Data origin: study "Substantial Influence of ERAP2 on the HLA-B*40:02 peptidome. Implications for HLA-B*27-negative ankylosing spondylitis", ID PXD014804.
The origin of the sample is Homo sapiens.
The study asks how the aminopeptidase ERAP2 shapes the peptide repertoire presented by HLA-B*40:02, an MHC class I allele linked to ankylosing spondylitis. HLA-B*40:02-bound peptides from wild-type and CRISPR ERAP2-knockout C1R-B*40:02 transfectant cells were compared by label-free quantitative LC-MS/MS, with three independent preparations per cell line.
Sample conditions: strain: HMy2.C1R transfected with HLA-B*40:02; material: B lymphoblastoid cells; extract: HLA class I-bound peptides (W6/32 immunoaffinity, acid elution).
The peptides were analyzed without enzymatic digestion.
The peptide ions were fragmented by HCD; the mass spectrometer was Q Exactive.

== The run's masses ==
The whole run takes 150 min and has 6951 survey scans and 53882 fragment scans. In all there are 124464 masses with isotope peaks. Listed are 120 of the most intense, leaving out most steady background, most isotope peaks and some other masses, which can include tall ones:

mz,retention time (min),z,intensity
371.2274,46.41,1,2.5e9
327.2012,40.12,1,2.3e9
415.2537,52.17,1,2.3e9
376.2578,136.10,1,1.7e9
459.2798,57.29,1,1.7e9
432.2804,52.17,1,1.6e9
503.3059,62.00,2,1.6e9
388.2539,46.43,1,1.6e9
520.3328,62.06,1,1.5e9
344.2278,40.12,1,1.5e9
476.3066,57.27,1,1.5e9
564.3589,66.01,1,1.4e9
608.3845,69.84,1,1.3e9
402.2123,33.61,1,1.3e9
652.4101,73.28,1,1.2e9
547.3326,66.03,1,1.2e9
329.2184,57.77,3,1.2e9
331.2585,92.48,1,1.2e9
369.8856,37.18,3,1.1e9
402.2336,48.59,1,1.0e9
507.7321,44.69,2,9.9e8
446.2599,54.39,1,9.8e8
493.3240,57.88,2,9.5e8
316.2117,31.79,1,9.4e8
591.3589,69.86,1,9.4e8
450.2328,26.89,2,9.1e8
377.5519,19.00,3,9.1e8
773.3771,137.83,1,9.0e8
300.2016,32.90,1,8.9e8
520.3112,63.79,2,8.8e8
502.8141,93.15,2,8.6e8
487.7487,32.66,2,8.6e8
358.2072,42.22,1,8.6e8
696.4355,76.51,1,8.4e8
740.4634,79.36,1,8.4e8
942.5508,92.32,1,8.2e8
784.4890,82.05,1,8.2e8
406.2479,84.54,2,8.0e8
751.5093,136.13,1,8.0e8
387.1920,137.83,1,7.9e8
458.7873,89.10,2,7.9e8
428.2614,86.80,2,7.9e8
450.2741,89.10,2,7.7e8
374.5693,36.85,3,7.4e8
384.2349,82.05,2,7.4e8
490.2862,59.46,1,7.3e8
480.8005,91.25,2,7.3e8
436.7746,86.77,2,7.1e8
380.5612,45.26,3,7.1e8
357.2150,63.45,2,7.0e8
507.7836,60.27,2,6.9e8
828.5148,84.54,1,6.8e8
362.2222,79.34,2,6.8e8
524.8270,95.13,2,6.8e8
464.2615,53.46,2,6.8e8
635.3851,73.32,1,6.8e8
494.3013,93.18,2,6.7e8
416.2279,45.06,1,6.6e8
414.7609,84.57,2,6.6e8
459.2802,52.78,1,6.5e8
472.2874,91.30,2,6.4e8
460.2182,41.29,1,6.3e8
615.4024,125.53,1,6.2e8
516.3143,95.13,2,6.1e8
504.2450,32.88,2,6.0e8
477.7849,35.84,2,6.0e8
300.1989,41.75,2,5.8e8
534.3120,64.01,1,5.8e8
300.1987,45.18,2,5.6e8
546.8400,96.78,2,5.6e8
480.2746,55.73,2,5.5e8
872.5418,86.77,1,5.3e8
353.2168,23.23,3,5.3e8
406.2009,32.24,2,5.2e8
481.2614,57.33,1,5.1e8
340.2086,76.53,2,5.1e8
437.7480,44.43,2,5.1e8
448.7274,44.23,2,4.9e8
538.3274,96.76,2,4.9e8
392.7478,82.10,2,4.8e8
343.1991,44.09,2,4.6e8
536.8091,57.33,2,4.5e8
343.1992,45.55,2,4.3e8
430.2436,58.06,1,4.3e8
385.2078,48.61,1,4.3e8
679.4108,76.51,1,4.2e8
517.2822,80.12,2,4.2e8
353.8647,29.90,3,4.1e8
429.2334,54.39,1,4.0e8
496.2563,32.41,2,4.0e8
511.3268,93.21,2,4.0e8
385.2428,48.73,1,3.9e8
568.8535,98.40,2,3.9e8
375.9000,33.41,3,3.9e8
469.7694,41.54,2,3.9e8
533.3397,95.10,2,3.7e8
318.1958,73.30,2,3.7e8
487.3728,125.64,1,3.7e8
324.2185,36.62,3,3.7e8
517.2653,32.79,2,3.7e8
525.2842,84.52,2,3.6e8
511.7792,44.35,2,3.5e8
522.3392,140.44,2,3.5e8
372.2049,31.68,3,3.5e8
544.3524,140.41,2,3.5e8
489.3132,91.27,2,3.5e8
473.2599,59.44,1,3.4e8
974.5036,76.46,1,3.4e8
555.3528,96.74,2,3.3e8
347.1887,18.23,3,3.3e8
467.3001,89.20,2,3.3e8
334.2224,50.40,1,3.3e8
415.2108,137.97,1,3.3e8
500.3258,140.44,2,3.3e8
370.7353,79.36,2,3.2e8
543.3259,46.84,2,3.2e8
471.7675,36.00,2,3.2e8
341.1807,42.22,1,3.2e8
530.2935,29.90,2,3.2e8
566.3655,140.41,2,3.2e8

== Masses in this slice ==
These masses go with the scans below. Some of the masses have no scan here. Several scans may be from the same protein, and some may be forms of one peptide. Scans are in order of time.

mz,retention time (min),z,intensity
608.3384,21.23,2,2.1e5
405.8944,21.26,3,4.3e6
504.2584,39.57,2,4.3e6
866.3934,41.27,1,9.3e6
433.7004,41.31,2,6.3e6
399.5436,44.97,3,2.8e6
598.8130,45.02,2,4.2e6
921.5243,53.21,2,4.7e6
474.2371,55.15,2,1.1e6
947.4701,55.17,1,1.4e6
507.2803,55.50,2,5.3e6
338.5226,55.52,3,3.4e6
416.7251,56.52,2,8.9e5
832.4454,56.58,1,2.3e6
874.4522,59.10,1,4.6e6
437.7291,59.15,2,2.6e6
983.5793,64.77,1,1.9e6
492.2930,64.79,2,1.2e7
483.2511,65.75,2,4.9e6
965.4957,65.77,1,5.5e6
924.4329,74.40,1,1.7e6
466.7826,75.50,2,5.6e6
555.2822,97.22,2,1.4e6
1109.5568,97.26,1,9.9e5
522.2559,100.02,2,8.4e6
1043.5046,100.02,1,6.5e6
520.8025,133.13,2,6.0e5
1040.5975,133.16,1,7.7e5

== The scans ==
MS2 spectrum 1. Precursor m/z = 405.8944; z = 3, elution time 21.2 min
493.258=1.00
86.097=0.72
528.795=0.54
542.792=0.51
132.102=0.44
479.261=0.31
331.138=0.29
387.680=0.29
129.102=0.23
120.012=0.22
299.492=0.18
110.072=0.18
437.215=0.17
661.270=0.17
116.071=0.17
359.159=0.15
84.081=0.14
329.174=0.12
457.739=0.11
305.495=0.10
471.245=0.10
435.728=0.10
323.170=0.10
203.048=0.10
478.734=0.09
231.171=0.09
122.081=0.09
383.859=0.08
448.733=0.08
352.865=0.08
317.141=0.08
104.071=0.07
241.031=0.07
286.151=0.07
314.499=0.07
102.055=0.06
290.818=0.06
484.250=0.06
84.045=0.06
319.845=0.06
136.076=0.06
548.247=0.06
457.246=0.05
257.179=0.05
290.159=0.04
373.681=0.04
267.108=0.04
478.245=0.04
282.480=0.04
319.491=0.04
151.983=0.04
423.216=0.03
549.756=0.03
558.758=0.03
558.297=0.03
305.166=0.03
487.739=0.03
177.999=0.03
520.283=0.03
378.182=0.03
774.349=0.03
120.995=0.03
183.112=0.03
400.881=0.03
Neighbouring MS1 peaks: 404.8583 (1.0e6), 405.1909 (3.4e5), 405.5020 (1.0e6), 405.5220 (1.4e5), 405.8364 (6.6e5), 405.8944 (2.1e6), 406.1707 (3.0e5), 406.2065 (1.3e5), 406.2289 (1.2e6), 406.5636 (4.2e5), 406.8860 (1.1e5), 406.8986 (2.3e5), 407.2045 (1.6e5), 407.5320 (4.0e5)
Possible sequences: {"REHRPHTAVL": "99%"}
Protein: Tripartite motif-containing protein 26 (TRIM26, Q12899)
Labelled peaks:
493.258,b8^2
86.097,imm. L/I
542.792,b9^2
132.102,y1
110.072,imm. H
457.739,b7^2
231.171,y2
448.733,b7-18^2
286.151,b2
102.055,imm. E
484.250,b8-18^2
84.045,imm. E-18
290.159,b4^2
267.108,internal EH

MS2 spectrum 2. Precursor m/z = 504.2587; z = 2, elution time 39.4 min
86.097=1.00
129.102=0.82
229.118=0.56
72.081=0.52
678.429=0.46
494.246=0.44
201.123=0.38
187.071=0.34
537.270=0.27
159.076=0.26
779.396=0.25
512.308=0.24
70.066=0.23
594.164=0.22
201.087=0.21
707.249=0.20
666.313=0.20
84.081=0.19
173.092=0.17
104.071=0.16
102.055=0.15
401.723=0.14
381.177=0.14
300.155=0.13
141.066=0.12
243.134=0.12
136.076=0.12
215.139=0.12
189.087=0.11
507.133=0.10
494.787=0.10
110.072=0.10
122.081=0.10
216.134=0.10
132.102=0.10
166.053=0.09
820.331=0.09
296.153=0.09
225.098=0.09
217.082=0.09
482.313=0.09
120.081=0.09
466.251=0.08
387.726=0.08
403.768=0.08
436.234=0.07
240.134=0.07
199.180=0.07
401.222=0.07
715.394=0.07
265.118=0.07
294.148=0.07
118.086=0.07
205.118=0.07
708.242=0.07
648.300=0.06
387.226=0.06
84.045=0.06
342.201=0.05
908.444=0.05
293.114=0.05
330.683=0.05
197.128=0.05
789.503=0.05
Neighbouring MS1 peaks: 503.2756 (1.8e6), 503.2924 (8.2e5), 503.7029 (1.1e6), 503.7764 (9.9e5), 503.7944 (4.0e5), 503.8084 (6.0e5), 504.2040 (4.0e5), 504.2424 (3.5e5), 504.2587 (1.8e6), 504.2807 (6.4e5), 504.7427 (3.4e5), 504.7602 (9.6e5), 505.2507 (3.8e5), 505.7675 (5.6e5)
Possible sequences: {"VEIEGVSKM[Oxidation]": "99%"}
Protein: Zinc finger protein 131 (ZNF131, P52739)
Labelled peaks:
86.097,imm. L/I
229.118,b2
72.081,imm. V
201.123,a2
537.270,y5
779.396,y7
666.313,y6
84.081,imm. K-17
102.055,imm. E
381.177,y3
300.155,internal IEG
166.053,y1
715.394,y7-64
294.148,y2
648.300,y6-18
84.045,imm. E-18
342.201,b3
908.444,y8

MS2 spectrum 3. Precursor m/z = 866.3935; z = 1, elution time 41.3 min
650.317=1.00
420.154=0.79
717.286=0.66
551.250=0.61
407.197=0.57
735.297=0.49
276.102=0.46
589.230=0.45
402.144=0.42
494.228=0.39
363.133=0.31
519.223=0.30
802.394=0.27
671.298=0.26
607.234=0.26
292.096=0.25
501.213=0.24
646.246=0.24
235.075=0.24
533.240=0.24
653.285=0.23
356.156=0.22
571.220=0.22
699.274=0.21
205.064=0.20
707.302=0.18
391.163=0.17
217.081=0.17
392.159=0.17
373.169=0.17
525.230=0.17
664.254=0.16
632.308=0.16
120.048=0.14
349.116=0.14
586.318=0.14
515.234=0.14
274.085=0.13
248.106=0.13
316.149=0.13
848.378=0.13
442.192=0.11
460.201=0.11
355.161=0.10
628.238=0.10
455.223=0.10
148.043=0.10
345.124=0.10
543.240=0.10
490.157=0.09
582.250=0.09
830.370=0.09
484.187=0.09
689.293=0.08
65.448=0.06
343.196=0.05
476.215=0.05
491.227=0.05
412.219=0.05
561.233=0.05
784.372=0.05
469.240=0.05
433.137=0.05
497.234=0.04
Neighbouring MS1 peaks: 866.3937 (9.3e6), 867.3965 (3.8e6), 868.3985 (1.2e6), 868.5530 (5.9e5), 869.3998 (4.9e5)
Possible sequences: {"SEVGSM[Oxidation]GAL": "99%"}
Protein: Protein transport protein Sec61 subunit alpha isoform 1 (SEC61A1, P61619)
Labelled peaks:
650.317,y7
717.286,b8-18
551.250,y6
407.197,y4
735.297,b8
276.102,internal M[Oxidation]GA
589.230,b6-18
494.228,y5
363.133,internal SM[Oxidation]GA
802.394,p-64
671.298,b8-64
607.234,b6
292.096,internal GSM[Oxidation]
646.246,b7-18
235.075,internal SM[Oxidation]
533.240,y6-18
205.064,internal M[Oxidation]G
707.302,a8
391.163,internal VGSM[Oxidation]
217.081,b2
373.169,b4
664.254,b7
632.308,y7-18
349.116,internal GSM[Oxidation]G
586.318,y7-64
274.085,internal GSM[Oxidation]-18
316.149,b3
848.378,p-18
442.192,b5-18
460.201,b5
355.161,b4-18
543.240,b6-64
343.196,y4-64
476.215,y5-18

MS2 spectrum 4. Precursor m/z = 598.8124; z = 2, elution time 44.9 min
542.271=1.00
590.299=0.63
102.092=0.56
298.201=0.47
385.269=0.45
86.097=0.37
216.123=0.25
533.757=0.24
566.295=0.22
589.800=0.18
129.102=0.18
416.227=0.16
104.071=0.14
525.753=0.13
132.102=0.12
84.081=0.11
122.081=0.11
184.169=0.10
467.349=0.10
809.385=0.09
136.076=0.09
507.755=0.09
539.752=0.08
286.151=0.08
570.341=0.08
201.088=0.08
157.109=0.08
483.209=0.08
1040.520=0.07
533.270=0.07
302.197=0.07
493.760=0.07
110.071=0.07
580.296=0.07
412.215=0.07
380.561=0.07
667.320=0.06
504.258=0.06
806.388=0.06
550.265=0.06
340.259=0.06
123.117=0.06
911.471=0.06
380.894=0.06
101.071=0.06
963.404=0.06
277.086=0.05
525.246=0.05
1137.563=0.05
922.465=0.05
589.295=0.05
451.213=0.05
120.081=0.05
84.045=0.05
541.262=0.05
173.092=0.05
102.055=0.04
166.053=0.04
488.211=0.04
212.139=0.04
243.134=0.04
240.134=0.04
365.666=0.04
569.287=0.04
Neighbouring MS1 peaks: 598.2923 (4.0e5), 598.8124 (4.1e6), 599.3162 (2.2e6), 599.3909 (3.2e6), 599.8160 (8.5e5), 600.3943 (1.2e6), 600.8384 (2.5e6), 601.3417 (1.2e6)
Possible sequences: {"REAFYRQNL": "99%"}
Protein: Protein transport protein Sec61 subunit alpha isoform 1 (SEC61A1, P61619) (or a close relative)
Labelled peaks:
590.299,p-17^2
86.097,imm. L/I
132.102,y1
136.076,imm. Y
286.151,b2
1040.520,y8
533.270,b8^2
412.215,b6^2
667.320,b5
504.258,b4
806.388,b6-17
911.471,y7
101.071,imm. Q
120.081,imm. F
84.045,imm. E-18
102.055,imm. E

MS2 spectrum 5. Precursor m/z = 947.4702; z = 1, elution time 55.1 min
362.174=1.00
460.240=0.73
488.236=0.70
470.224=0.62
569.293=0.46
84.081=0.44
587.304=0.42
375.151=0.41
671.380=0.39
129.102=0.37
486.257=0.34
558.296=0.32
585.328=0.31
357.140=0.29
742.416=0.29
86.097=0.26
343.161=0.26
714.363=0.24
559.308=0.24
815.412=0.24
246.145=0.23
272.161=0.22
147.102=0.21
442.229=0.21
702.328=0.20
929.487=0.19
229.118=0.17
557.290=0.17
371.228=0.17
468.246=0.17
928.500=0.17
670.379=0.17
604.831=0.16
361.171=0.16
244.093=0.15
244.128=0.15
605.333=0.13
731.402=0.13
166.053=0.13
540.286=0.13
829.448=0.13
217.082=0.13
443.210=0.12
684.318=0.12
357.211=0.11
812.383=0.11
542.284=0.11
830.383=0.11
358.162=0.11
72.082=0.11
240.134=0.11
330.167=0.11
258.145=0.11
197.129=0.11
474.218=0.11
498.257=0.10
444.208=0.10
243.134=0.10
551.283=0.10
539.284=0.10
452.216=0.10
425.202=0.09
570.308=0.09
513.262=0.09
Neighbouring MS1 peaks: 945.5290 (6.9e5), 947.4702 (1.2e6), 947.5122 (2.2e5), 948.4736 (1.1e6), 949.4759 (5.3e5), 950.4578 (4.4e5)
Possible sequences: {"SETGIVDQV": "95%"}
Protein: DNA-directed RNA polymerase II subunit RPB2 (POLR2B, P30876)
Labelled peaks:
460.240,y4
488.236,b5
470.224,b5-18
569.293,b6-18
587.304,b6
375.151,b4
357.140,b4-18
86.097,imm. L/I
343.161,y3-18
714.363,y7-17
559.308,a6
246.145,y2
272.161,internal TGI
442.229,y4-18
702.328,b7
371.228,internal TGIV
361.171,y3
244.093,internal DQ
217.082,b2
443.210,y4-17
684.318,b7-18
812.383,b8-18
830.383,b8
72.082,imm. V

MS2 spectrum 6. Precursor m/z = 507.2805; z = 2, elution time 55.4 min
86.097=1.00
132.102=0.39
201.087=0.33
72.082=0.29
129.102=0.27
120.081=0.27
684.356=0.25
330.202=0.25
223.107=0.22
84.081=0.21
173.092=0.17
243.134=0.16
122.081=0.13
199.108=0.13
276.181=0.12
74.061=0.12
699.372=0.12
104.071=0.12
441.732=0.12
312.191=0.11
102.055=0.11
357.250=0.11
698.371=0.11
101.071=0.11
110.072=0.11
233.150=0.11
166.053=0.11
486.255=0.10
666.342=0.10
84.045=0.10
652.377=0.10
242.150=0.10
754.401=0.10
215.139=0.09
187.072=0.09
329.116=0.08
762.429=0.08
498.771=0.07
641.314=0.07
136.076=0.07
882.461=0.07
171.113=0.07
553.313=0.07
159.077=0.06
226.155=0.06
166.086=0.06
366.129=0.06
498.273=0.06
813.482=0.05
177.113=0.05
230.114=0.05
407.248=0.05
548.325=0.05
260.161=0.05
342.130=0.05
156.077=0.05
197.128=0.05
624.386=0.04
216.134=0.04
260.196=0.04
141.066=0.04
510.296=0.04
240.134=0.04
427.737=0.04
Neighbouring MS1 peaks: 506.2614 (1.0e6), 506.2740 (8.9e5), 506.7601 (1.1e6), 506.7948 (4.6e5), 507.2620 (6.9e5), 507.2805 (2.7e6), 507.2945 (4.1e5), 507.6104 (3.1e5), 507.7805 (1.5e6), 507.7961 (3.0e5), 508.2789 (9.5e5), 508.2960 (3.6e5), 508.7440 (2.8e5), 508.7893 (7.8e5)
Possible sequences: {"KEEVPTPTL": "99%"}
Protein: DENN domain-containing protein 1A (DENND1A, Q8TEH3)
Labelled peaks:
86.097,imm. L/I
132.102,y1
72.082,imm. V
684.356,b6
330.202,y3
84.081,imm. K-17
74.061,imm. T
441.732,b8^2
312.191,y3-18
102.055,imm. E
233.150,y2
486.255,b4
666.342,b6-18
84.045,imm. E-18
215.139,y2-18
498.771,p-17^2
882.461,b8
498.273,p-18^2
510.296,y5-18
240.134,b2-18

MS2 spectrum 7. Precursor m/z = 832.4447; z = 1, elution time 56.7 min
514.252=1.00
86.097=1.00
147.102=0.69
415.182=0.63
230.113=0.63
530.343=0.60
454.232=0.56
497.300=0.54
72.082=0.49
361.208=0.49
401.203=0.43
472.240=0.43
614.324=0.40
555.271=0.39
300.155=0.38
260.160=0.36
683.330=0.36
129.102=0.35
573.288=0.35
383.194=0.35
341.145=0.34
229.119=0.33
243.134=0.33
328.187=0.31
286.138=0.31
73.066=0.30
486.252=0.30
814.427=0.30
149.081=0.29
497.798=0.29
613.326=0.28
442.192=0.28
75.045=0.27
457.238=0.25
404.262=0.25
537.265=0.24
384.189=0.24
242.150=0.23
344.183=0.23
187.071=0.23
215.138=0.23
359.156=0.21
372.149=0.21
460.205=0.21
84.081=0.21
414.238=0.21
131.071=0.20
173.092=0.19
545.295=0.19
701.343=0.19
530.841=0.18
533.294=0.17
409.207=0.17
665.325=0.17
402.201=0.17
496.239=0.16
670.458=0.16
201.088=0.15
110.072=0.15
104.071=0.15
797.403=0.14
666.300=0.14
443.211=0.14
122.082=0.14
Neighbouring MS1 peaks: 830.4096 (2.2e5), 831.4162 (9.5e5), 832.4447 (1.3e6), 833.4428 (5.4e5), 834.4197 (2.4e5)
Possible sequences: {"GEITATQL": "99%"}
Protein: M-phase inducer phosphatase 3 (CDC25C, P30307)
Labelled peaks:
86.097,imm. L/I
454.232,b5-18
361.208,y3
401.203,b4
472.240,b5
555.271,b6-18
300.155,b3
260.160,y2
683.330,b7-18
573.288,b6
383.194,b4-18
814.427,p-18
242.150,y2-18
344.183,internal EIT
187.071,b2
414.238,y4-18
545.295,a6
701.343,b7
533.294,y5
402.201,internal TATQ

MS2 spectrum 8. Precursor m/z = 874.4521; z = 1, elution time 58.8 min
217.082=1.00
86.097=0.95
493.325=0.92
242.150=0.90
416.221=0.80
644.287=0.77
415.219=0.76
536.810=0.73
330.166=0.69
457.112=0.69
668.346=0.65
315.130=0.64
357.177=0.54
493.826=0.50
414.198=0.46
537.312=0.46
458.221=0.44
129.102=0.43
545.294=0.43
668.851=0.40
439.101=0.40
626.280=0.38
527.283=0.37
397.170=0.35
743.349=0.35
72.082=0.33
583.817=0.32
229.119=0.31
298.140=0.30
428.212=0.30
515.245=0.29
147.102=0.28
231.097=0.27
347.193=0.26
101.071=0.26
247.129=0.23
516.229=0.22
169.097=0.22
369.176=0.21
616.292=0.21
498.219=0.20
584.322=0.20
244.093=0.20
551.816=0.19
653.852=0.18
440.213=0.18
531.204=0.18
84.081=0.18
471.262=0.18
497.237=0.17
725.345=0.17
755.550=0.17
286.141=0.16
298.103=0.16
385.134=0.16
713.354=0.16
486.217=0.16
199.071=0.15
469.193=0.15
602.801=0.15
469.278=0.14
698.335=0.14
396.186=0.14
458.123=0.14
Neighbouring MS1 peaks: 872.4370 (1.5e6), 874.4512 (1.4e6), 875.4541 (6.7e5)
Possible sequences: {"SEIQGEVL": "99%"}
Protein: BAG family molecular chaperone regulator 5 (BAG5, Q9UL15)
Labelled peaks:
217.082,b2
86.097,imm. L/I
644.287,b6
330.166,b3
315.130,internal QGE
414.198,internal QGEV
458.221,b4
545.294,y5
626.280,b6-18
527.283,y5-18
743.349,b7
72.082,imm. V
428.212,internal EIQG
515.245,b5
101.071,imm. Q
616.292,a6
498.219,b5-17
440.213,b4-18
497.237,b5-18
725.345,b7-18
286.141,internal GEV

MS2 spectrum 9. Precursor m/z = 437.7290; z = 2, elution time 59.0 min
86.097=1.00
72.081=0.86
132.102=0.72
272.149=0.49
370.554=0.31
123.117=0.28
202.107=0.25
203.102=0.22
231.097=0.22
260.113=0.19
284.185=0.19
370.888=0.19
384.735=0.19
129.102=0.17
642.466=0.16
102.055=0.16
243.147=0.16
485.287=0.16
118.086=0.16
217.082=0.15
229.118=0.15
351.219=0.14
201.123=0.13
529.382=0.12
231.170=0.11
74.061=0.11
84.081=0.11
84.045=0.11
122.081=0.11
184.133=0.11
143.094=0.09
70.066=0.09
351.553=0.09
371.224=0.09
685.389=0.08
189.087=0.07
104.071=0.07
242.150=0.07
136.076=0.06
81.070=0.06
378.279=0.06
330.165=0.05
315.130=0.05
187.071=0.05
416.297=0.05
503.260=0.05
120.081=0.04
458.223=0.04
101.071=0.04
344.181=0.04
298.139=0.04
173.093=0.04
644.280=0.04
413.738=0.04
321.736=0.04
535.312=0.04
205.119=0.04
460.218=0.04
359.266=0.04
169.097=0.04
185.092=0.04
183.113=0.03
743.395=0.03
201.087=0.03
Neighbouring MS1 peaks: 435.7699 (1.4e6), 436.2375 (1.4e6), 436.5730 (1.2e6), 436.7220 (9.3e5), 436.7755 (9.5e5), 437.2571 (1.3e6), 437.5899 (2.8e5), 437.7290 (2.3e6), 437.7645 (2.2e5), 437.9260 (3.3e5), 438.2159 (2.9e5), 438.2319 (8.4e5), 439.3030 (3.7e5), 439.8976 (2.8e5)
The same neutral mass as scan 8, at another charge and at about the same time. Shared peaks include that scan's b2, b3 and b4.
Possible sequences: {"SEIQGEVL": "85%", "SELEGQVL": "10%"}
More than one sequence is compatible with the scan.
Protein: BAG family molecular chaperone regulator 5 (BAG5, Q9UL15)
Labelled peaks (top candidate):
86.097,imm. L/I
72.081,imm. V
132.102,y1
102.055,imm. E
217.082,b2
231.170,y2
84.045,imm. E-18
189.087,a2
330.165,b3
315.130,internal QGE
458.223,b4
101.071,imm. Q

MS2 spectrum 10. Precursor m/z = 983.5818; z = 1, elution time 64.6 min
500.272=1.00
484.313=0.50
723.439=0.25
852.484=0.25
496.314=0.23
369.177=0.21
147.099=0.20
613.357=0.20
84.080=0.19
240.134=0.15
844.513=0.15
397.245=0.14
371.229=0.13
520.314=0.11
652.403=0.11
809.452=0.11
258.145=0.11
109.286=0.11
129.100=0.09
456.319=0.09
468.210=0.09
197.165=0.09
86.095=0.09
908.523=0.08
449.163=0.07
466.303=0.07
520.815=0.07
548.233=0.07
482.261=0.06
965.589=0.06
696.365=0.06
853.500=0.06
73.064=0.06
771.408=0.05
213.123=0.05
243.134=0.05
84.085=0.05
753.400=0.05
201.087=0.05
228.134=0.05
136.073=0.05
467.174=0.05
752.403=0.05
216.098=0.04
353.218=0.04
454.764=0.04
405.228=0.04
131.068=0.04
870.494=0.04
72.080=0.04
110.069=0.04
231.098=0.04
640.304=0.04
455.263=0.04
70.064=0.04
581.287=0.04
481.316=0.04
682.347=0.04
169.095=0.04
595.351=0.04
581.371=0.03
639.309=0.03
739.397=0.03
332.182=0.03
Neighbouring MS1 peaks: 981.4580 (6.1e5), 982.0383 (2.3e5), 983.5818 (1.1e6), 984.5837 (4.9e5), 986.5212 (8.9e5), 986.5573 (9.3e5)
Possible sequences: {"KEILPAAEI": "99%"}
Protein: Origin recognition complex subunit 1 (ORC1, Q13415)
Labelled peaks:
500.272,y5
484.313,b4
723.439,b7
852.484,b8
369.177,internal PAAE
613.357,y6
84.080,imm. K-17
240.134,internal PAA
371.229,b3
652.403,b6
258.145,b2
456.319,a4
86.095,imm. L/I
466.303,b4-18
482.261,y5-18
243.134,y2-18
201.087,internal AE
353.218,internal LPAA
70.064,imm. P
595.351,y6-18
581.371,b5
332.182,y3

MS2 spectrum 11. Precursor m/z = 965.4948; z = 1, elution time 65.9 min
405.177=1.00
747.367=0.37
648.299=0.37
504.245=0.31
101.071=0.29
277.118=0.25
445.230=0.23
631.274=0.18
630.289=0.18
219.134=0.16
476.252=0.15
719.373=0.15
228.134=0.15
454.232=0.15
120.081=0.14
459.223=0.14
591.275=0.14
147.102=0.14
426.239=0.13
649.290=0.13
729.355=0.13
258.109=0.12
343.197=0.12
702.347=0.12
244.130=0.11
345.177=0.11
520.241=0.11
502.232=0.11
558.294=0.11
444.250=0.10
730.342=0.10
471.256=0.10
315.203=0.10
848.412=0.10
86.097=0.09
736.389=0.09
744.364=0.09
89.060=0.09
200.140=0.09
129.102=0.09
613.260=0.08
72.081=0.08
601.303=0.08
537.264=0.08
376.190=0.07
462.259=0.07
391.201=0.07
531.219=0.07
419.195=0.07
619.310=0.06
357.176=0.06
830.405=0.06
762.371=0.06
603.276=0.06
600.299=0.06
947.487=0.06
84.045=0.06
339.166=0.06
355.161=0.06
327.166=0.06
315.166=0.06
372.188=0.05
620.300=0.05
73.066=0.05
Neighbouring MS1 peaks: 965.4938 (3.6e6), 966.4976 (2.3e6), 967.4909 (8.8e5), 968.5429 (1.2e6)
Possible sequences: {"FEQVSGVTV": "99%"}
Protein: Hyccin (HYCC1, Q9BYI3)
Labelled peaks:
405.177,b3
747.367,b7
648.299,b6
504.245,b4
101.071,imm. Q
277.118,b2
631.274,b6-17
630.289,b6-18
219.134,y2
476.252,a4
719.373,a7
228.134,internal QV
120.081,imm. F
591.275,b5
729.355,b7-18
258.109,internal EQ
343.197,internal VSGV
244.130,internal VSG
345.177,internal SGVT
444.250,y5-18
730.342,b7-17
848.412,b8
200.140,internal QV-28
72.081,imm. V
462.259,y5
357.176,internal EQV
830.405,b8-18
947.487,p-18
84.045,imm. E-18
339.166,internal EQV-18
315.166,internal QVS
372.188,internal QVSG
620.300,a6

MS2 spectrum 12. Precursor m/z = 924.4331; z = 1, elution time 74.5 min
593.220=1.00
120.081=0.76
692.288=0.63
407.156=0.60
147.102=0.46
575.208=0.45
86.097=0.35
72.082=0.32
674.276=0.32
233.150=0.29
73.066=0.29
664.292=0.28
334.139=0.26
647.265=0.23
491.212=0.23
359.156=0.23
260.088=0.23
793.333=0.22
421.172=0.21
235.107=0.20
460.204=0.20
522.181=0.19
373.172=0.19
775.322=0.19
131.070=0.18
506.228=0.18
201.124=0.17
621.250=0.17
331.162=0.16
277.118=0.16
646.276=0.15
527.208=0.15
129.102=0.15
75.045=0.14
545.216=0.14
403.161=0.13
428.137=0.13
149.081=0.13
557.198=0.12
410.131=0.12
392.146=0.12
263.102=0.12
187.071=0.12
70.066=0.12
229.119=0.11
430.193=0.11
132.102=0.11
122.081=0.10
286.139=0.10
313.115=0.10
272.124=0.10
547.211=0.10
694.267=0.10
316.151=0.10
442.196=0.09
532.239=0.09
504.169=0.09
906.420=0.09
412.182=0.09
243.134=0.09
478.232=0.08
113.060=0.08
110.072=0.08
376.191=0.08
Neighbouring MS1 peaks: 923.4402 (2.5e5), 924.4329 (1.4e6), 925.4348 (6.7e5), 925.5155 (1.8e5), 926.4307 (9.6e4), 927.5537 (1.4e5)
Possible sequences: {"ADFSGDVTL": "99%"}
Protein: Sortilin-related receptor (SORL1, Q92673)
Labelled peaks:
593.220,b6
120.081,imm. F
692.288,b7
407.156,internal DFSG
575.208,b6-18
86.097,imm. L/I
72.082,imm. V
674.276,b7-18
233.150,y2
664.292,a7
334.139,b3
359.156,internal SGDV
260.088,internal SGD
793.333,b8
421.172,b4
235.107,internal FS
373.172,internal GDVT
775.322,b8-18
201.124,internal VT
403.161,b4-18
263.102,internal DF
187.071,b2
132.102,y1
272.124,internal GDV
316.151,internal DVT
906.420,p-18

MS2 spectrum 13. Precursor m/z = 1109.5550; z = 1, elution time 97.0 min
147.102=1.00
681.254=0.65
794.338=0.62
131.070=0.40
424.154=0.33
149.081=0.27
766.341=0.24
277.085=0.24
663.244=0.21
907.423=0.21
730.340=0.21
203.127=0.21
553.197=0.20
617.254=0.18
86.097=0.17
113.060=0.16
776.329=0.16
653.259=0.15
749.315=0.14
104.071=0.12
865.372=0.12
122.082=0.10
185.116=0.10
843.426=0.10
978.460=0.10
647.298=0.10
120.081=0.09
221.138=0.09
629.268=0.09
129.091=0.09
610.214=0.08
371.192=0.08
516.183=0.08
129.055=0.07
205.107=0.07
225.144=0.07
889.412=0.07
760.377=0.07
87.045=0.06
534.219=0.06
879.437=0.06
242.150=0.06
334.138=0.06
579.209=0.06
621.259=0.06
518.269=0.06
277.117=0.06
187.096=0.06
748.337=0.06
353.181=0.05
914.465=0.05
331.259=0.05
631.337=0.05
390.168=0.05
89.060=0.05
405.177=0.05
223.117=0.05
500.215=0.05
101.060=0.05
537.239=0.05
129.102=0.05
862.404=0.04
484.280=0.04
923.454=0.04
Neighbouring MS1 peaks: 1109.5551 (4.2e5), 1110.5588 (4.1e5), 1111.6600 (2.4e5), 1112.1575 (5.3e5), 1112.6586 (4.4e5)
Possible sequences: {"M[Oxidation]EFEGAIIAL": "99%"}
Protein: Protein transport protein Sec61 subunit alpha isoform 1 (SEC61A1, P61619)
Labelled peaks:
681.254,b6
794.338,b7
424.154,b3
766.341,a7
277.085,b2
663.244,b6-18
907.423,b8
730.340,b7-64
553.197,b4
617.254,b6-64
86.097,imm. L/I
776.329,b7-18
653.259,a6
843.426,b8-64
978.460,b9
120.081,imm. F
610.214,b5
371.192,internal EGAI
889.412,b8-18
242.150,internal GAI
334.138,internal FEG
914.465,b9-64
405.177,internal FEGA

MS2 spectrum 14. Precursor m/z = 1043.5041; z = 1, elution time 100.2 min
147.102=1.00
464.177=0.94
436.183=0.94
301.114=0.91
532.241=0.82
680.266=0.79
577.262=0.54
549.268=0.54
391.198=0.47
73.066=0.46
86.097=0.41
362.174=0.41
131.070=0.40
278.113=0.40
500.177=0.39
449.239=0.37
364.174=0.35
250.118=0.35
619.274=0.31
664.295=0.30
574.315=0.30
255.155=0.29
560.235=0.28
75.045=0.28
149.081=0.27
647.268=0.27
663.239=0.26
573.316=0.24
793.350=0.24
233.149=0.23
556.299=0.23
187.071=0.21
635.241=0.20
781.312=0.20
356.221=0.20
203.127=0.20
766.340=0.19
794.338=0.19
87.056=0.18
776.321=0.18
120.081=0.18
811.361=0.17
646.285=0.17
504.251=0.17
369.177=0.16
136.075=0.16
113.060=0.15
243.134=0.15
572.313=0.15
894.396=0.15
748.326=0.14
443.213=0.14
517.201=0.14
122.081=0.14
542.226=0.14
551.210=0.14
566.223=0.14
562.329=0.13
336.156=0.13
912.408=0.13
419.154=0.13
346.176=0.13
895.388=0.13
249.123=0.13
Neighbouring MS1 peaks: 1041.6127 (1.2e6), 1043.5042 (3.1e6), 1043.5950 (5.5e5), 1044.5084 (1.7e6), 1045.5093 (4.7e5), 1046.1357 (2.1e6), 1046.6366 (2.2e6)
Possible sequences: {"GENYLSFTL": "99%"}
Protein: Sortilin-related receptor (SORL1, Q92673)
Labelled peaks:
464.177,b4
436.183,a4
301.114,b3
577.262,b5
549.268,a5
391.198,internal NYL
86.097,imm. L/I
449.239,y4-18
664.295,b6
560.235,b5-17
647.268,b6-17
793.350,b7-18
233.149,y2
187.071,b2
794.338,b7-17
87.056,imm. N
120.081,imm. F
811.361,b7
646.285,b6-18
136.075,imm. Y
894.396,b8-18
562.329,y5-18
336.156,internal SFT
912.408,b8
895.388,b8-17

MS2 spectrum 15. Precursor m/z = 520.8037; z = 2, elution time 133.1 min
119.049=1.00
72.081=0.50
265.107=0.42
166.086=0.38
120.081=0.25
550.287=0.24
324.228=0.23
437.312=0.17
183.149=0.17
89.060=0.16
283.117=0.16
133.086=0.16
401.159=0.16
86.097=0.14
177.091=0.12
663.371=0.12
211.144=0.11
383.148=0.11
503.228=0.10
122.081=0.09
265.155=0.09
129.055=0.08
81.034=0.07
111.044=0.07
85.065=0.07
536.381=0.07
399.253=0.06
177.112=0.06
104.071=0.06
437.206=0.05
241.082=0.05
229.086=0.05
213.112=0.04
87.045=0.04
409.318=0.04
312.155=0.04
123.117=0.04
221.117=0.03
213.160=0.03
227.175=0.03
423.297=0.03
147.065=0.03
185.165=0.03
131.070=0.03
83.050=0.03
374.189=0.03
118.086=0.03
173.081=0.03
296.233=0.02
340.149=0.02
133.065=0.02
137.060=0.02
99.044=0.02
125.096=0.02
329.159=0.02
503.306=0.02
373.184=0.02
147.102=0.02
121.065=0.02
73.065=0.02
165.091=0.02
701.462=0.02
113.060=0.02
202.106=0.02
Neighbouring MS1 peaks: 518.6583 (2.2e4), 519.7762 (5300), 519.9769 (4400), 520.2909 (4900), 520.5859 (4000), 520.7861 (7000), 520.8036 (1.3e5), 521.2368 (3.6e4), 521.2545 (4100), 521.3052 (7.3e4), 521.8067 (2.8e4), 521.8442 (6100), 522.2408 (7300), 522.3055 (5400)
Possible sequences: {"[Gln->pyro-Glu]-QEVPIIIVF": "99%"}
Protein: DNA-directed RNA polymerase II subunit RPB2 (POLR2B, P30876)
Labelled peaks:
72.081,imm. V
166.086,y1
120.081,imm. F
550.287,b5
324.228,internal PII
437.312,internal PIII
86.097,imm. L/I
663.371,b6
265.155,y2
536.381,internal PIIIV
437.206,b4
241.082,b2
312.155,a3
423.297,internal VPII
340.149,b3
701.462,y6

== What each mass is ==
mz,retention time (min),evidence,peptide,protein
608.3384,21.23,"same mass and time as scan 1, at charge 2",REHRPHTAVL,TRIM26
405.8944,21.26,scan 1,REHRPHTAVL,TRIM26
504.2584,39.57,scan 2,VEIEGVSKM[Oxidation],ZNF131
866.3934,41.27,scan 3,SEVGSM[Oxidation]GAL,SEC61A1
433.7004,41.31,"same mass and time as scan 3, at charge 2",SEVGSM[Oxidation]GAL,SEC61A1
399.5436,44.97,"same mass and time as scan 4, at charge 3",REAFYRQNL,SEC61A1 (or a close relative)
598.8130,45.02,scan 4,REAFYRQNL,SEC61A1 (or a close relative)
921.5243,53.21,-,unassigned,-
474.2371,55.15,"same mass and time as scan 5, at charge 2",SETGIVDQV,POLR2B
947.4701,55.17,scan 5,SETGIVDQV,POLR2B
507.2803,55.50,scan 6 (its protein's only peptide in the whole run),KEEVPTPTL,DENND1A (rests on one peptide)
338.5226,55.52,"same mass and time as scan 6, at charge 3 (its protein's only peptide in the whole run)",KEEVPTPTL,DENND1A (rests on one peptide)
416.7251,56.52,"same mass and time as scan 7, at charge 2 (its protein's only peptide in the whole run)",GEITATQL,CDC25C (rests on one peptide)
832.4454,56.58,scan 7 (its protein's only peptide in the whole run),GEITATQL,CDC25C (rests on one peptide)
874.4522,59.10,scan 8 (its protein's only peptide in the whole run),SEIQGEVL,BAG5 (rests on one peptide)
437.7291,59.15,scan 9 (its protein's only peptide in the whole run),SEIQGEVL,BAG5 (rests on one peptide)
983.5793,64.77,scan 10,KEILPAAEI,ORC1
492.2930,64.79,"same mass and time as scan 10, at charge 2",KEILPAAEI,ORC1
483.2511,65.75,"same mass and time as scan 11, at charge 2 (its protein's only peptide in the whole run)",FEQVSGVTV,HYCC1 (rests on one peptide)
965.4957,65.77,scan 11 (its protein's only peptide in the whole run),FEQVSGVTV,HYCC1 (rests on one peptide)
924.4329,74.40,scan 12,ADFSGDVTL,SORL1
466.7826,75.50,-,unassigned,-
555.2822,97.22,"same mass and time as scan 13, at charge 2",M[Oxidation]EFEGAIIAL,SEC61A1
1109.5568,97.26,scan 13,M[Oxidation]EFEGAIIAL,SEC61A1
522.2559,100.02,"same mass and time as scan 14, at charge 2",GENYLSFTL,SORL1
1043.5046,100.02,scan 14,GENYLSFTL,SORL1
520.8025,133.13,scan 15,[Gln->pyro-Glu]-QEVPIIIVF,POLR2B
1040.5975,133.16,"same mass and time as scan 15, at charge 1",[Gln->pyro-Glu]-QEVPIIIVF,POLR2B

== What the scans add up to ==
- Scans 3, 4 and 13: 3 peptides of Protein transport protein Sec61 subunit alpha isoform 1 (SEC61A1, P61619). These scans cover residues 207-216, 231-239 and 466-474 of its 476 residues. 1 of the peptides could also come from a close relative.
- Scans 5 and 15: 2 peptides of DNA-directed RNA polymerase II subunit RPB2 (POLR2B, P30876). These scans cover residues 265-273 and 899-907 of its 1174 residues.
- Scans 12 and 14: 2 peptides of Sortilin-related receptor (SORL1, Q92673). These scans cover residues 1565-1573 and 1759-1767 of its 2214 residues.